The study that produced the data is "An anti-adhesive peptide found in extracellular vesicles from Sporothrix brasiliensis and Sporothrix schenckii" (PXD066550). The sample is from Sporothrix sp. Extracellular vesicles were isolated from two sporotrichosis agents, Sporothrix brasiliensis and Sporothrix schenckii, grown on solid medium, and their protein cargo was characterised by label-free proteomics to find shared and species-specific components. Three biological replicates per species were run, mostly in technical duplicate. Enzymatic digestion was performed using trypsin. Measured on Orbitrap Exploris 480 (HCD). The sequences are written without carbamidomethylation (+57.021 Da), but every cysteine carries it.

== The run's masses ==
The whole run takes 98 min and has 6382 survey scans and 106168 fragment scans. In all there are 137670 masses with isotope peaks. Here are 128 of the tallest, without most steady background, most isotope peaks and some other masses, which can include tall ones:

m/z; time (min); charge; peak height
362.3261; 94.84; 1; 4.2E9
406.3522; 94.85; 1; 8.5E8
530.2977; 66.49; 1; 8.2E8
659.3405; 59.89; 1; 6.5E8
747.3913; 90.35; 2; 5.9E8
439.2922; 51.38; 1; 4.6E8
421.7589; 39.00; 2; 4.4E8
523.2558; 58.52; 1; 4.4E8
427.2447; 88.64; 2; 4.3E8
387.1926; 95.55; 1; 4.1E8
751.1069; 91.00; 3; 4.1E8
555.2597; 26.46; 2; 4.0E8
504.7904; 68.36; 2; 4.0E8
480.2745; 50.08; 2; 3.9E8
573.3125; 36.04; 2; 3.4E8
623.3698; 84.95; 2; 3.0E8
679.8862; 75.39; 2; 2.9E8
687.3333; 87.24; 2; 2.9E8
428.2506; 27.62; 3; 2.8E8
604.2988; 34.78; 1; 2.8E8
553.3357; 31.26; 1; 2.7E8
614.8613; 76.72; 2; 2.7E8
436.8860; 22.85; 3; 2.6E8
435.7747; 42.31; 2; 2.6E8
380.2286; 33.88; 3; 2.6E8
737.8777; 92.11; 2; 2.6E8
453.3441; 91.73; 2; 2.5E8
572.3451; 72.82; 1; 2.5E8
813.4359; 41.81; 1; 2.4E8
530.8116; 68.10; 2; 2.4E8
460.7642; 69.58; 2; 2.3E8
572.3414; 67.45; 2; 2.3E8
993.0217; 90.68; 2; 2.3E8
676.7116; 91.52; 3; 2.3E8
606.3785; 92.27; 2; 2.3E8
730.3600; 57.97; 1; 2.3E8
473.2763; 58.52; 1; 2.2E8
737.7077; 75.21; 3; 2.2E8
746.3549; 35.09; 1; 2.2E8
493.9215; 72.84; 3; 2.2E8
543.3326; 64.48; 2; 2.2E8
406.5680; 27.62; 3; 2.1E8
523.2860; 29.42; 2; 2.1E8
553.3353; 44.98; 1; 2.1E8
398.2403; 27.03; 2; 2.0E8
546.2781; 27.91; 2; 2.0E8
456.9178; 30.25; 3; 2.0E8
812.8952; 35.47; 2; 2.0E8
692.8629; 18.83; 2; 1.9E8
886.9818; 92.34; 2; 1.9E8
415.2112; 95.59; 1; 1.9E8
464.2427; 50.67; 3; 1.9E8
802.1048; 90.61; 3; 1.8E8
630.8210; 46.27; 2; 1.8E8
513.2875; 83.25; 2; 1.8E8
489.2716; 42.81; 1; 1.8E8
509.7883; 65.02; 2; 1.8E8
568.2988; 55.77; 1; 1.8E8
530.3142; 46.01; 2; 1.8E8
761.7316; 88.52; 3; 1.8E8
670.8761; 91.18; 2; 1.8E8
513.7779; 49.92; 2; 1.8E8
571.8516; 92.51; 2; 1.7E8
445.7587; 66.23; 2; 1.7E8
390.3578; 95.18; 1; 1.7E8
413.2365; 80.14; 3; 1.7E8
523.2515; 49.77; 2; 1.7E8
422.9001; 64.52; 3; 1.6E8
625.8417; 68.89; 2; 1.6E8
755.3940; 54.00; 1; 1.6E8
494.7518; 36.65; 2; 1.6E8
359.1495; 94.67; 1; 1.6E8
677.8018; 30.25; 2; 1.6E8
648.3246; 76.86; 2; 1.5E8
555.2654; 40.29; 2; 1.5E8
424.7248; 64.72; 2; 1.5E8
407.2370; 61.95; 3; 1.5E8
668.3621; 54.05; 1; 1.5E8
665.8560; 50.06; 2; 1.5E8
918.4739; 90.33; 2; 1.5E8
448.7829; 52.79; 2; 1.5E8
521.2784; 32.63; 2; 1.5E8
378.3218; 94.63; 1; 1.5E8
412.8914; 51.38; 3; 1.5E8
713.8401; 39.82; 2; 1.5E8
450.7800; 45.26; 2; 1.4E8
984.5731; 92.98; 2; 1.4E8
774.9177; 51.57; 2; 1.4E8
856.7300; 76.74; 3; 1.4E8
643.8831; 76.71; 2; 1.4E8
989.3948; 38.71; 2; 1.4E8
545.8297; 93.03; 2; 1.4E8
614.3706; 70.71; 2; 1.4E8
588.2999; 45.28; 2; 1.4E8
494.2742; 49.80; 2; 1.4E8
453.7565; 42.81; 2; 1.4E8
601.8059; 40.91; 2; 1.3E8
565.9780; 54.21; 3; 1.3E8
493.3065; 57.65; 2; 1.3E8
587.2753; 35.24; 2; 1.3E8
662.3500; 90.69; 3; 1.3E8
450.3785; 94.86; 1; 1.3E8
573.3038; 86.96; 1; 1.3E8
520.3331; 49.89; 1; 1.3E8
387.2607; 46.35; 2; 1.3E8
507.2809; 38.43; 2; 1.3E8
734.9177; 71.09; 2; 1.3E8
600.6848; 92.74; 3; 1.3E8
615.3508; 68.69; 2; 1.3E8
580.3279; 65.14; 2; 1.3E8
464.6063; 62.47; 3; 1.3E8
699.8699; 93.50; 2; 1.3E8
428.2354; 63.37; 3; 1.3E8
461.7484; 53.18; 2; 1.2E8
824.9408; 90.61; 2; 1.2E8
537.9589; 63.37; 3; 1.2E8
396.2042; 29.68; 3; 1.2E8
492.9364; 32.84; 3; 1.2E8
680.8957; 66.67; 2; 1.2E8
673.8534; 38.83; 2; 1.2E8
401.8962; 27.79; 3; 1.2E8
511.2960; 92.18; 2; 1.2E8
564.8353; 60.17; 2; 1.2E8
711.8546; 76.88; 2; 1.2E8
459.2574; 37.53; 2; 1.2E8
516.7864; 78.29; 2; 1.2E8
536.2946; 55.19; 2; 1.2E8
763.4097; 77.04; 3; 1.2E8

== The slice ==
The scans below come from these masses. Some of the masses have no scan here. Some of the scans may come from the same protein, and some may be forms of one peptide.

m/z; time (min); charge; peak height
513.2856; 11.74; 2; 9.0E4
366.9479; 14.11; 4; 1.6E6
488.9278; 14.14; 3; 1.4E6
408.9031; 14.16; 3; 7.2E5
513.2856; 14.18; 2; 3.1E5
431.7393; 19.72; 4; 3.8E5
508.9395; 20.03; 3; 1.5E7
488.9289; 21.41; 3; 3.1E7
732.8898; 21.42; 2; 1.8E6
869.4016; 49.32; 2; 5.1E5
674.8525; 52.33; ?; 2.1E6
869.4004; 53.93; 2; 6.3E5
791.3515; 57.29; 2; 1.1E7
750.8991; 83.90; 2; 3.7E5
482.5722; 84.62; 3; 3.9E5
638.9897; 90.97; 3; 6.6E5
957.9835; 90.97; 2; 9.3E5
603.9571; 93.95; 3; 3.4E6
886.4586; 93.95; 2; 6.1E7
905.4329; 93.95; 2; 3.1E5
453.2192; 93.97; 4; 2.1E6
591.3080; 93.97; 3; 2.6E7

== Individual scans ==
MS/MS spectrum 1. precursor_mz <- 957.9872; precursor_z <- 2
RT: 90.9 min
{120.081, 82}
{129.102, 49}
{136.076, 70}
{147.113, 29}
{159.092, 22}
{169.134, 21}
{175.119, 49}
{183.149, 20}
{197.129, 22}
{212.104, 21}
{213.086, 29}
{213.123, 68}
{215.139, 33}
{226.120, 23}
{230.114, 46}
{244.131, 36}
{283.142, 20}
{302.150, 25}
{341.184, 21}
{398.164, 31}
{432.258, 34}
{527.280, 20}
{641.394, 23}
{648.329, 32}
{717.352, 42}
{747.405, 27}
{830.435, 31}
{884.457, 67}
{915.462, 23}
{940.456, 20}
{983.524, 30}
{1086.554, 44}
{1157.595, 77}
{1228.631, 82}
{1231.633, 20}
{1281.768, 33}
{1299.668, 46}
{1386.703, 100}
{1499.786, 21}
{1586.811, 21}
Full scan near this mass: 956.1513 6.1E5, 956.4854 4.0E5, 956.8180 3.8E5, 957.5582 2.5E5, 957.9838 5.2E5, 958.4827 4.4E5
Ion assignments: 175.119 y1 +R; 717.352 y7; 830.435 y8 +I; 1086.554 y10 +QQ; 1157.595 y11 +A; 1228.631 y12 +A; 1299.668 y13 +A; 1386.703 y14 +S; 1499.786 y15 +L; 1586.811 y16 +S; 884.457 y19-H2O^2; 398.164 b5-H2O; 230.114 a3
Likeliest peptide: EGAASLSAAAQQIAEEAAAR
P(correct): 0.90

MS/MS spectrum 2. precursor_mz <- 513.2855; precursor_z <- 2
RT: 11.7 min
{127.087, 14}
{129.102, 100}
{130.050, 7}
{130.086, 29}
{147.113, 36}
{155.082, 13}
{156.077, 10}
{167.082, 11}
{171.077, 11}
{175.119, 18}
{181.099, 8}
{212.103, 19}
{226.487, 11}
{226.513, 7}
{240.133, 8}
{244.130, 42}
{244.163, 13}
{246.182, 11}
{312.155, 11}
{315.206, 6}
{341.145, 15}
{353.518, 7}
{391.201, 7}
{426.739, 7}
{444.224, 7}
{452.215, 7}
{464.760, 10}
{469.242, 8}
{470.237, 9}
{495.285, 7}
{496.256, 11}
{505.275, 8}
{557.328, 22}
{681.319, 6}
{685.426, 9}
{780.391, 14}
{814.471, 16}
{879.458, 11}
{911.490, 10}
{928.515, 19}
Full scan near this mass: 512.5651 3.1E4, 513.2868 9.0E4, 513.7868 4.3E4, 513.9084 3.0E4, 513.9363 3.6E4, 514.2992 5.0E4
Ion assignments: 147.113 y1 +K; 246.182 y2 +V; 557.328 y5 +PDV; 685.426 y6 +K; 814.471 y7 +E; 928.515 y8 +N; 464.760 y8^2; 212.103 b2 +PN; 341.145 b3 +E; 469.242 b4 +K; 681.319 b6 +PD; 780.391 b7 +V; 879.458 b8 +V; 129.102 y1-H2O; 130.086 y1-NH3; 911.490 y8-NH3; 452.215 b4-NH3; 312.155 internal PDV
Likeliest peptide: PNEKPDVVK
P(correct): 0.99

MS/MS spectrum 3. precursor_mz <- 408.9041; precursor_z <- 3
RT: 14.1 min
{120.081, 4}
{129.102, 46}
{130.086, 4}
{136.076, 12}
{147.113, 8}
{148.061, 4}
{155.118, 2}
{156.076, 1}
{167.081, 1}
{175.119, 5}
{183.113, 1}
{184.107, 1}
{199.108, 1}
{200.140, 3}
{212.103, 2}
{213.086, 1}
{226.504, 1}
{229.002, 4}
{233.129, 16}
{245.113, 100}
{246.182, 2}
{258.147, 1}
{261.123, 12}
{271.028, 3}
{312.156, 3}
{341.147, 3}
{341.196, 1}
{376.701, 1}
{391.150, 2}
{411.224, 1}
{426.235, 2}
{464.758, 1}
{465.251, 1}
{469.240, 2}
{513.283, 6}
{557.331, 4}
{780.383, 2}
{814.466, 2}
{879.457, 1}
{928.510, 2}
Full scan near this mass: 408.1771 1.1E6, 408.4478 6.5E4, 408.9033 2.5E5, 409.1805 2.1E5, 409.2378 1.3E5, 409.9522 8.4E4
Relative to scan 2, the neutral mass is about 199.13 Da heavier. Shared peaks include that scan's y1, y2, y5, y7, y8 and y8^2.
Ion assignments: 147.113 y1 +K; 246.182 y2 +V; 557.331 y5 +PDV; 814.466 y7 +EK; 928.510 y8 +N; 464.758 y8^2; 513.283 y9^2 +P; 200.140 b2 +AK; 129.102 y1-H2O; 130.086 y1-NH3; 183.113 b2-NH3
Likeliest peptide: AKPNEKPDVVK
P(correct): 0.90

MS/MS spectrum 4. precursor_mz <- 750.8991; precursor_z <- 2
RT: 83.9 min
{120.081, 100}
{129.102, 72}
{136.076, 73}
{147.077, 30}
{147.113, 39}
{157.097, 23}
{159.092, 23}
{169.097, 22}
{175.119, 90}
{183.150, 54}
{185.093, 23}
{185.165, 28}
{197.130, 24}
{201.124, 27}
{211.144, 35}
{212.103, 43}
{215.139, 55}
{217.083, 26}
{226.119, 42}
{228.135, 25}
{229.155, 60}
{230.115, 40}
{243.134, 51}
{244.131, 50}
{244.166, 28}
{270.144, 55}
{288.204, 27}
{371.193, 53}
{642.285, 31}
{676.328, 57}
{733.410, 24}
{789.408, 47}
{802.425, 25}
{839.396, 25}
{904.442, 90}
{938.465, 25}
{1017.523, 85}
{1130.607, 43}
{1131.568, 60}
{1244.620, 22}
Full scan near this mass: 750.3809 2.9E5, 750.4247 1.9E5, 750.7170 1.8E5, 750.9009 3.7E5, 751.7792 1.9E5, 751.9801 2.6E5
Ion assignments: 175.119 y1 +R; 288.204 y2 +L; 676.328 y6; 789.408 y7 +L; 904.442 y8 +D; 1017.523 y9 +L; 1130.607 y10 +L; 243.134 b2 +LE; 371.193 b3 +Q; 215.139 a2
Likeliest peptide: LEQLLDLGSDELR
P(correct): 0.99

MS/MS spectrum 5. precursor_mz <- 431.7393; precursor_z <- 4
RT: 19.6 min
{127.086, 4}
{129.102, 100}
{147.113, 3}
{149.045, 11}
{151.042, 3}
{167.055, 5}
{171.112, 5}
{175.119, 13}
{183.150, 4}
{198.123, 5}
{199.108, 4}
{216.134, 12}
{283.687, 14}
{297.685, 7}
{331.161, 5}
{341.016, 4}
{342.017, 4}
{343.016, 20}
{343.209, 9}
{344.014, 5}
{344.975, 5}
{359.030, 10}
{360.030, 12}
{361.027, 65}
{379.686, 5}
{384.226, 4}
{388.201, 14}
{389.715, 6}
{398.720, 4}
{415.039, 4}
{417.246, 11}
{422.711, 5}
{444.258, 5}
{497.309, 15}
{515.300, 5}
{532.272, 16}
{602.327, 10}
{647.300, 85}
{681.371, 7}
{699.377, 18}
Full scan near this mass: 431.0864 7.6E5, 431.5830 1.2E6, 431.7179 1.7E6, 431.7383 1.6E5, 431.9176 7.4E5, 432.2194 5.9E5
Ion assignments: none made
Likeliest peptide: unknown

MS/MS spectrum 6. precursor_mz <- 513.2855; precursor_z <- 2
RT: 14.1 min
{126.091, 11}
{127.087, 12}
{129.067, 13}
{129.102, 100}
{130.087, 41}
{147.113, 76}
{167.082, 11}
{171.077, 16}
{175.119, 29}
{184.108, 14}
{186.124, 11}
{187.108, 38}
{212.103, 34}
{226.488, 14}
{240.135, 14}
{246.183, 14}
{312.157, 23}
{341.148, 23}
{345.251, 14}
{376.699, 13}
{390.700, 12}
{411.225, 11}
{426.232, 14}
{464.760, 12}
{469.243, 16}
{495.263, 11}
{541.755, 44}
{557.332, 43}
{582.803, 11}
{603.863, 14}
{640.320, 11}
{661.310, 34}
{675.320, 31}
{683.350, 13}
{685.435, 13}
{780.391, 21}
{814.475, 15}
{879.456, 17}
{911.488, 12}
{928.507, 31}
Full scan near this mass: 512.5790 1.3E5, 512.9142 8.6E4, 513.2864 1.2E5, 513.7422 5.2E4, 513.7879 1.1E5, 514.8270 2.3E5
The same precursor as scan 2, but 2 min later. Shared peaks include that scan's b8, y1, y2, y5, y6, y7, y8 and y8^2.
Ion assignments: 147.113 y1 +K; 246.183 y2 +V; 345.251 y3 +V; 557.332 y5 +PD; 685.435 y6 +K; 814.475 y7 +E; 928.507 y8 +N; 464.760 y8^2; 212.103 b2 +PN; 341.148 b3 +E; 469.243 b4 +K; 780.391 b7 +PDV; 390.700 b7^2; 879.456 b8 +V; 129.102 y1-H2O; 130.087 y1-NH3; 911.488 y8-NH3; 184.108 a2; 312.157 internal PDV; 411.225 internal PDVV
Likeliest peptide: PNEKPDVVK
P(correct): 0.99

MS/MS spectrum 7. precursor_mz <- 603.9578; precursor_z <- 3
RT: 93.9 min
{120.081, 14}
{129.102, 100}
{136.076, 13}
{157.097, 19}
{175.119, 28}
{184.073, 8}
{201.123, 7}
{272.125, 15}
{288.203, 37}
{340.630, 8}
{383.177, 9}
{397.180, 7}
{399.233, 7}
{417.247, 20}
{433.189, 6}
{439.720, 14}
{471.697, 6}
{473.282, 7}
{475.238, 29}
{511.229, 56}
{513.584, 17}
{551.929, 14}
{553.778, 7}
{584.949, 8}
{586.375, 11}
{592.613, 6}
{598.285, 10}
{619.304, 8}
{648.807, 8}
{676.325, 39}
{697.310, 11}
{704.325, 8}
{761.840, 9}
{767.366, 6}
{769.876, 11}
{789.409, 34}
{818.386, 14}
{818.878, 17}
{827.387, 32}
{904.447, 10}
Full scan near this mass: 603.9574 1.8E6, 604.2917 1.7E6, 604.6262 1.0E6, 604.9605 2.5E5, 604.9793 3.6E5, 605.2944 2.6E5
Compared with scan 4, this peptide measures about 309.07 Da heavier. The peaks in common include that scan's y1, y2, y6, y7 and y8.
Ion assignments: 175.119 y1 +R; 288.203 y2 +L; 417.247 y3 +E; 619.304 y5 +SD; 676.325 y6 +G; 789.409 y7 +L; 904.447 y8 +D; 769.876 y13^2; 513.584 y13^3; 827.387 y14^2 +D; 551.929 y14^3; 584.949 y15^3 +V; 157.097 b2 +GV; 272.125 b3 +D; 399.233 y3-H2O; 704.325 y12-H2O^2; 818.386 y14-H2O^2; 818.878 y14-NH3^2; 129.102 a2; 598.285 p-NH3^3
Likeliest peptide: GVDLEQLLDLGSDELR with a calcium ion in place of two protons (+37.947 Da) (unlocalised)
P(correct): 0.90

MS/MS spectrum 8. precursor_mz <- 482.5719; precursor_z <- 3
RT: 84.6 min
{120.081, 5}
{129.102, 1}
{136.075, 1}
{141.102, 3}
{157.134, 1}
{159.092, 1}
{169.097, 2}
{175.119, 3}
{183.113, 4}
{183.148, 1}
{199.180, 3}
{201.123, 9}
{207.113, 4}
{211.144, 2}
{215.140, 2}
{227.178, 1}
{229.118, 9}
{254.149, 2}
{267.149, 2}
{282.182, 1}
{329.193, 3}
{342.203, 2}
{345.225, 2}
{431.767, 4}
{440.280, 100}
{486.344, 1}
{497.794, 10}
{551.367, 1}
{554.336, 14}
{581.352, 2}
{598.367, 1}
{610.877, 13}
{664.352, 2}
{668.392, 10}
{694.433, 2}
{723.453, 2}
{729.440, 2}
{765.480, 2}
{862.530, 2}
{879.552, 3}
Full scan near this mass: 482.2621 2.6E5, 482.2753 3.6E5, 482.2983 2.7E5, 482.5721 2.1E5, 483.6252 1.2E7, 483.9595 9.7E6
Ion assignments: 175.119 y1 +R; 345.225 y3 +GL; 120.081 immonium F; 159.092 immonium W
Likeliest peptide: EWFHLECVGLR
P(correct): 0.60

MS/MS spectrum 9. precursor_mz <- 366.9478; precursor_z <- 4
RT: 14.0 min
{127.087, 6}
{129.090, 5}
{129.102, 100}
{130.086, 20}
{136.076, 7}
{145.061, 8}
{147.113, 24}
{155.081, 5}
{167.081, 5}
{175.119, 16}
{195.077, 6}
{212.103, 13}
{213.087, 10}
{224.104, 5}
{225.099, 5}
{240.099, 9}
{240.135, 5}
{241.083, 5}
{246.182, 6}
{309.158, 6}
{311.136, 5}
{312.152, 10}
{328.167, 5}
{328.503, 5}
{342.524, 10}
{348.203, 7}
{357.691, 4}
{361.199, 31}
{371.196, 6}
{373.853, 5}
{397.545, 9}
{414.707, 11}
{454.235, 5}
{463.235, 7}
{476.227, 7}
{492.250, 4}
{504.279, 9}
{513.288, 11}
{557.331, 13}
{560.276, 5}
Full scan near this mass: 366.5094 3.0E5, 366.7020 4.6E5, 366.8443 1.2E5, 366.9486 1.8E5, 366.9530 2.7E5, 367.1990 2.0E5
Against scan 3, this peptide measures about 240.07 Da heavier. Shared peaks include scan 3's y1, y2, y5 and y9^2.
Ion assignments: 147.113 y1 +K; 246.182 y2 +V; 557.331 y5 +PDV; 513.288 y9^2; 342.524 y9^3; 241.083 b2 +(-17.03)-QE; 129.102 y1-H2O; 130.086 y1-NH3; 504.279 y9-H2O^2; 213.087 a2
Likeliest peptide: (-17.03)-QEAKPNEKPDVVK
P(correct): 0.90

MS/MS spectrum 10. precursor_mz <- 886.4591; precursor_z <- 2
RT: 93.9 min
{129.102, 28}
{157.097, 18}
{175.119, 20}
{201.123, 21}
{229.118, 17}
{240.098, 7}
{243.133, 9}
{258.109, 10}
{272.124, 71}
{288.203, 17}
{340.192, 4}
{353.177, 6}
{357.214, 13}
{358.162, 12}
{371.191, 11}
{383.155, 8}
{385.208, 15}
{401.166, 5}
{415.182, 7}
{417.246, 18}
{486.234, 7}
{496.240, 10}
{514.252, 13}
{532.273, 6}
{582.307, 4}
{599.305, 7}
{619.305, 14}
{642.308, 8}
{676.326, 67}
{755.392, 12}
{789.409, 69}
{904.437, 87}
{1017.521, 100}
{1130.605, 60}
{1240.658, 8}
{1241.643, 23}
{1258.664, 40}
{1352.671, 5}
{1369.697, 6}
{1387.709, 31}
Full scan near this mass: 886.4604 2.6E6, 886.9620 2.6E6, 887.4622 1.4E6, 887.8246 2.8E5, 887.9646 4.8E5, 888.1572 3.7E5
Relative to scan 7, this peptide measures about 37.95 Da lighter. The peaks in common include that scan's b3, y1, y2, y3, y5, y6, y7 and y8.
Ion assignments: 175.119 y1 +R; 288.203 y2 +L; 417.246 y3 +E; 532.273 y4 +D; 619.305 y5 +S; 676.326 y6 +G; 789.409 y7 +L; 904.437 y8 +D; 1017.521 y9 +L; 1130.605 y10 +L; 1258.664 y11 +Q; 1387.709 y12 +E; 157.097 b2 +GV; 272.124 b3 +D; 385.208 b4 +L; 514.252 b5 +E; 642.308 b6 +Q; 755.392 b7 +L; 1241.643 y11-NH3; 1369.697 y12-H2O; 496.240 b5-H2O; 129.102 a2; 357.214 a4; 201.123 internal DL-CO; 229.118 internal DL; 240.098 internal EQ-H2O; 243.133 internal LE; 258.109 internal EQ; 358.162 internal DLE; 371.191 internal LEQ
Likeliest peptide: GVDLEQLLDLGSDELR
P(correct): 0.99

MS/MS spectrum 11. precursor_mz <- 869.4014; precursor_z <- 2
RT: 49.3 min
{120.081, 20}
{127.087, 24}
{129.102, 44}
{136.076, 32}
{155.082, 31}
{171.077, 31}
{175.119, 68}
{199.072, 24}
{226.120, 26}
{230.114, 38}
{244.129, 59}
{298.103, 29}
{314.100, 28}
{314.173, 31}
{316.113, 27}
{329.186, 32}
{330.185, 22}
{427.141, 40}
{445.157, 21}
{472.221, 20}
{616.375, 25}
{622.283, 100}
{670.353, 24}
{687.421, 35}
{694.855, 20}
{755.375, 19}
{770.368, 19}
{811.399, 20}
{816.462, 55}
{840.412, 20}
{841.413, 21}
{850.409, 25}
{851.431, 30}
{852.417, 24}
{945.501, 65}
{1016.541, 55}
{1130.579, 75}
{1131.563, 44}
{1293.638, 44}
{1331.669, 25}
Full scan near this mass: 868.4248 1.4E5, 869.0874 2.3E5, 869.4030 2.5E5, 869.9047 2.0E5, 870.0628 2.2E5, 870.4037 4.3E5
Ion assignments: 175.119 y1 +R; 616.375 y5; 687.421 y6 +A; 816.462 y7 +E; 945.501 y8 +E; 1016.541 y9 +A; 1130.579 y10 +N; 1293.638 y11 +Y; 755.375 y13^2 +SE; 316.113 b3 +(+42.01)-ADS; 445.157 b4 +E; 298.103 b3-H2O; 427.141 b4-H2O; 314.173 internal AEL; 136.076 immonium Y
Likeliest peptide: (+42.01)-ADSEYNAEEAAELKR
P(correct): 0.99

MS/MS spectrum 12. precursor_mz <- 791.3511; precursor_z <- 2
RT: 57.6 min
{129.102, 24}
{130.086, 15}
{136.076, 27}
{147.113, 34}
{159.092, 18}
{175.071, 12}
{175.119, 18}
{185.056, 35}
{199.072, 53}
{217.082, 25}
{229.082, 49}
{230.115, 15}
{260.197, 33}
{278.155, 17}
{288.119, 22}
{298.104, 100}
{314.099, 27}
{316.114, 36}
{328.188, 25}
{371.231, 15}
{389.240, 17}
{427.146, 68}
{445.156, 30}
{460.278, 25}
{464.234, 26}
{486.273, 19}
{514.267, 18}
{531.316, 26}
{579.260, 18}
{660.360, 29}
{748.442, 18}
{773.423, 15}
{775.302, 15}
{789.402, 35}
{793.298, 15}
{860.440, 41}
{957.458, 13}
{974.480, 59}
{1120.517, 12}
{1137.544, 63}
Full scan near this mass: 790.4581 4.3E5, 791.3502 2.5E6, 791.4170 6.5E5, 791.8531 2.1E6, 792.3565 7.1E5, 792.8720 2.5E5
Against scan 11, this peptide measures about 156.10 Da lighter. Shared peaks include scan 11's b3 and b4. Moved by the same mass: scan 11's y5 to 460.278 (y4 here), y6 to 531.316 (y5 here), y7 to 660.360 (y6 here), y8 to 789.402 (y7 here), y9 to 860.440 (y8 here).
Ion assignments: 147.113 y1 +K; 260.197 y2 +L; 389.240 y3 +E; 460.278 y4 +A; 531.316 y5 +A; 660.360 y6 +E; 789.402 y7 +E; 860.440 y8 +A; 974.480 y9 +N; 1137.544 y10 +Y; 229.082 b2 +(+42.01)-AD; 316.114 b3 +S; 445.156 b4 +E; 793.298 b7 +YNA; 129.102 y1-H2O; 130.086 y1-NH3; 371.231 y3-H2O; 957.458 y9-NH3; 1120.517 y10-NH3; 298.104 b3-H2O; 427.146 b4-H2O; 288.119 a3; 199.072 internal SE-H2O; 217.082 internal SE; 136.076 immonium Y
Likeliest peptide: (+42.01)-ADSEYNAEEAAELK
P(correct): 0.99

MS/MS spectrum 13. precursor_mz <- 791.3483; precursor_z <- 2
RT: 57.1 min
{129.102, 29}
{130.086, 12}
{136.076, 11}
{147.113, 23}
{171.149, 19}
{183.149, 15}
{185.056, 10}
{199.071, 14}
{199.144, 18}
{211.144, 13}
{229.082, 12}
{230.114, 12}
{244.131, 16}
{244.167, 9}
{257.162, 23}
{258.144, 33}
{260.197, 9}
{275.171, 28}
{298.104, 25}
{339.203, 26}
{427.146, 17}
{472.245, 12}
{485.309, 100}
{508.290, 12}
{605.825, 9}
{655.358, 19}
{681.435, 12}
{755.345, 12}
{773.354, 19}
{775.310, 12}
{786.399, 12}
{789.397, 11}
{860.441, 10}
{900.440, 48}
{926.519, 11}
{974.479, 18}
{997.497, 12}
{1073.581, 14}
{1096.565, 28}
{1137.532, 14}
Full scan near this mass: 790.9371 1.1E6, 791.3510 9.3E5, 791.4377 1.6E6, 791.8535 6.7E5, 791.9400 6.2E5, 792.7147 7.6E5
Same precursor as scan 12. Recurring here: that scan's b2, y1, y2, y7, y8, y9 and y10.
Ion assignments: 147.113 y1 +K; 260.197 y2 +L; 789.397 y7; 860.441 y8 +A; 974.479 y9 +N; 1137.532 y10 +Y; 229.082 b2 +(+42.01)-AD; 129.102 y1-H2O; 130.086 y1-NH3; 298.104 b3-H2O; 427.146 b4-H2O; 136.076 immonium Y
Likeliest peptide: (+42.01)-ADSEYNAEEAAELK
P(correct): 0.99
Probably mixed in: VVATHFMNPVPIQK [z=2] - 199.144 b2; 275.171 y2; 485.309 y4; 508.290 b5; 655.358 b6; 786.399 b7; 900.440 b8; 926.519 y8; 997.497 b9; 1073.581 y9; 1096.565 b10

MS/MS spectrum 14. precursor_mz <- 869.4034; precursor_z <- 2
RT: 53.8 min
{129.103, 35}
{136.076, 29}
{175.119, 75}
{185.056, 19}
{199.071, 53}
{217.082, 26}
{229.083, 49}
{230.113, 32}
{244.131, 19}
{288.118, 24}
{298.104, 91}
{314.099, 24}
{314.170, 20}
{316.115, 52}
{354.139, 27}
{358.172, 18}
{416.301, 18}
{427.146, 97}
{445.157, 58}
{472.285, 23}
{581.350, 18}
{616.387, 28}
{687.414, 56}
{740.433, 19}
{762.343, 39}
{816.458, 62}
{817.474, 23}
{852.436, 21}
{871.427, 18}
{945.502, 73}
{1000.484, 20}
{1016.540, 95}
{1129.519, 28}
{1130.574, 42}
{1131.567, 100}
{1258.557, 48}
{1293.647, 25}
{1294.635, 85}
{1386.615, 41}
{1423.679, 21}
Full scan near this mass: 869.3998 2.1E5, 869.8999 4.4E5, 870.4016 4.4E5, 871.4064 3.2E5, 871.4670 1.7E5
Same precursor as scan 11, but 5 min later. Recurring here: scan 11's b4, y1, y6, y7, y8, y9, y10 and y11.
Ion assignments: 175.119 y1 +R; 416.301 y3 +LK; 687.414 y6 +AAE; 816.458 y7 +E; 945.502 y8 +E; 1016.540 y9 +A; 1130.574 y10 +N; 1293.647 y11 +Y; 229.083 b2 +(+42.01)-AD; 316.115 b3 +S; 445.157 b4 +E; 298.104 b3-H2O; 427.146 b4-H2O; 288.118 a3; 199.071 internal SE-H2O; 217.082 internal SE; 314.170 internal AEL; 136.076 immonium Y
Likeliest peptide: (+42.01)-ADSEYNAEEAAELKR
P(correct): 0.99

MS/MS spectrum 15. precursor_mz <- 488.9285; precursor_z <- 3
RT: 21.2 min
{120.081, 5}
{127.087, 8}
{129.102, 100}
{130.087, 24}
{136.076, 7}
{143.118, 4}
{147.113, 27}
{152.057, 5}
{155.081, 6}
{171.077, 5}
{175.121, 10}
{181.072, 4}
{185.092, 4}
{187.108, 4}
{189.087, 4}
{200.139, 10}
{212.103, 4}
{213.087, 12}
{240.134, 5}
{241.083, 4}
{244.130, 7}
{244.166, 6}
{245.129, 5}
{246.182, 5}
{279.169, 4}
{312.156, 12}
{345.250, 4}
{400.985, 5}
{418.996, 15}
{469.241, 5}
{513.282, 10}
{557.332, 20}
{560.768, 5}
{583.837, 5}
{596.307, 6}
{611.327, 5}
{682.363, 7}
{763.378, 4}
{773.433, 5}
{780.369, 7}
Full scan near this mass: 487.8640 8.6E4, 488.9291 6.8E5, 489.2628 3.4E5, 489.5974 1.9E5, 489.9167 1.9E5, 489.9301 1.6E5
The same neutral mass as scan 9, at another charge, but 7 min later. The peaks in common include scan 9's b2, y1, y2, y5 and y9^2.
Ion assignments: 147.113 y1 +K; 246.182 y2 +V; 345.250 y3 +V; 557.332 y5 +PD; 279.169 y5^2; 513.282 y9^2; 241.083 b2 +(-17.03)-QE; 560.768 b10^2; 129.102 y1-H2O; 130.087 y1-NH3; 213.087 a2; 312.156 internal PDV; 469.241 internal KPNE
Likeliest peptide: (-17.03)-QEAKPNEKPDVVK
P(correct): 0.99

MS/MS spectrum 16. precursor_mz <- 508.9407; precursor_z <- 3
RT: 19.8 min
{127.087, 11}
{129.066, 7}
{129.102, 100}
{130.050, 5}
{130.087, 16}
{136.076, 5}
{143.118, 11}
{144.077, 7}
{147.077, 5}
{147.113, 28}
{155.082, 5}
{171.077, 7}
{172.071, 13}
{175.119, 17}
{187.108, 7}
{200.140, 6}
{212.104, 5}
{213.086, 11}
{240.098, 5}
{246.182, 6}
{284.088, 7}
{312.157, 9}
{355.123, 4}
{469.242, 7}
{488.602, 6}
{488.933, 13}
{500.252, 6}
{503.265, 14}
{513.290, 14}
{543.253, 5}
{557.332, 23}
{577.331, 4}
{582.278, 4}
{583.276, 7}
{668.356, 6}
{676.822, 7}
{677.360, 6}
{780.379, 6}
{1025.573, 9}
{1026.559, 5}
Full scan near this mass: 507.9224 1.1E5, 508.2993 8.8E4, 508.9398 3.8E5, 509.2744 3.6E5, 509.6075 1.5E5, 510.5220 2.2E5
Against scan 15, the neutral mass is about 60.04 Da heavier. The peaks in common include scan 15's y1, y2, y5 and y9^2.
Ion assignments: 147.113 y1 +K; 246.182 y2 +V; 557.332 y5 +PDV; 1025.573 y9; 513.290 y9^2; 577.331 y10^2 +K; 677.360 y12^2 +EA; 172.071 b1 +(+43.01)-Q; 500.252 b4 +EAK; 129.102 y1-H2O; 130.087 y1-NH3; 668.356 y12-H2O^2; 284.088 b2-NH3; 355.123 b3-NH3; 582.278 b10-NH3^2; 144.077 a1; 503.265 p-NH3^3; 312.157 internal PDV; 469.242 internal KPNE
Likeliest peptide: (+43.01)-QEAKPNEKPDVVK
P(correct): 0.75

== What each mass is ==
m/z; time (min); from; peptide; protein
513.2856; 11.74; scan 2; PNEKPDVVK; RPS15
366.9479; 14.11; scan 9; (-17.03)-QEAKPNEKPDVVK; RPS15
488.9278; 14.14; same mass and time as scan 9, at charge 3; (-17.03)-QEAKPNEKPDVVK; RPS15
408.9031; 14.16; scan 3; AKPNEKPDVVK; RPS15
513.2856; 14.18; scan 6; PNEKPDVVK; RPS15
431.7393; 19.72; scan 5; unknown; -
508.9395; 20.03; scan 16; (+43.01)-QEAKPNEKPDVVK (uncertain); RPS15, if the peptide is right
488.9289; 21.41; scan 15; (-17.03)-QEAKPNEKPDVVK; RPS15
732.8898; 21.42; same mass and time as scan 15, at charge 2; (-17.03)-QEAKPNEKPDVVK; RPS15
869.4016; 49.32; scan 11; (+42.01)-ADSEYNAEEAAELKR; RPS15
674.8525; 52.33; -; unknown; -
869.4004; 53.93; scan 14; (+42.01)-ADSEYNAEEAAELKR; RPS15
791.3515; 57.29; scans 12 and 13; (+42.01)-ADSEYNAEEAAELK; RPS15
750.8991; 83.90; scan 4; LEQLLDLGSDELR; RPS15
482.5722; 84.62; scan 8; EWFHLECVGLR (uncertain); Inhibitor of growth protein N-terminal histone-binding domain-containing protein (A0ABP0D569), if the peptide is right
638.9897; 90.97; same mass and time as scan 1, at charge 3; EGAASLSAAAQQIAEEAAAR; Inhibitor of growth protein N-terminal histone-binding domain-containing protein (A0ABP0D569)
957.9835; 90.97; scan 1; EGAASLSAAAQQIAEEAAAR; Inhibitor of growth protein N-terminal histone-binding domain-containing protein (A0ABP0D569)
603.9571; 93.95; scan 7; GVDLEQLLDLGSDELR + a calcium ion in place of two protons (+37.947 Da) (site open); RPS15
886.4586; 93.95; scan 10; GVDLEQLLDLGSDELR; RPS15
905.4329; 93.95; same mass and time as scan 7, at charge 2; GVDLEQLLDLGSDELR with a calcium ion in place of two protons (+37.947 Da); the site is not settled; RPS15
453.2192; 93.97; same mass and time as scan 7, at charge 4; GVDLEQLLDLGSDELR with a calcium ion in place of two protons (+37.947 Da); the site is not settled; RPS15
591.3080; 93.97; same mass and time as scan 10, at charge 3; GVDLEQLLDLGSDELR; RPS15

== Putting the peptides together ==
- Scans 2, 3, 4, 6, 7, 9, 10, 11, 12, 13, 14 and 15: 7 peptides of Ribosomal protein S15 (RPS15, A0ABP0BRX5, Sporothrix eucalyptigena). These scans cover residues 2-16, 27-42 and 73-85 of its 153 residues. Scan 16 may belong here too.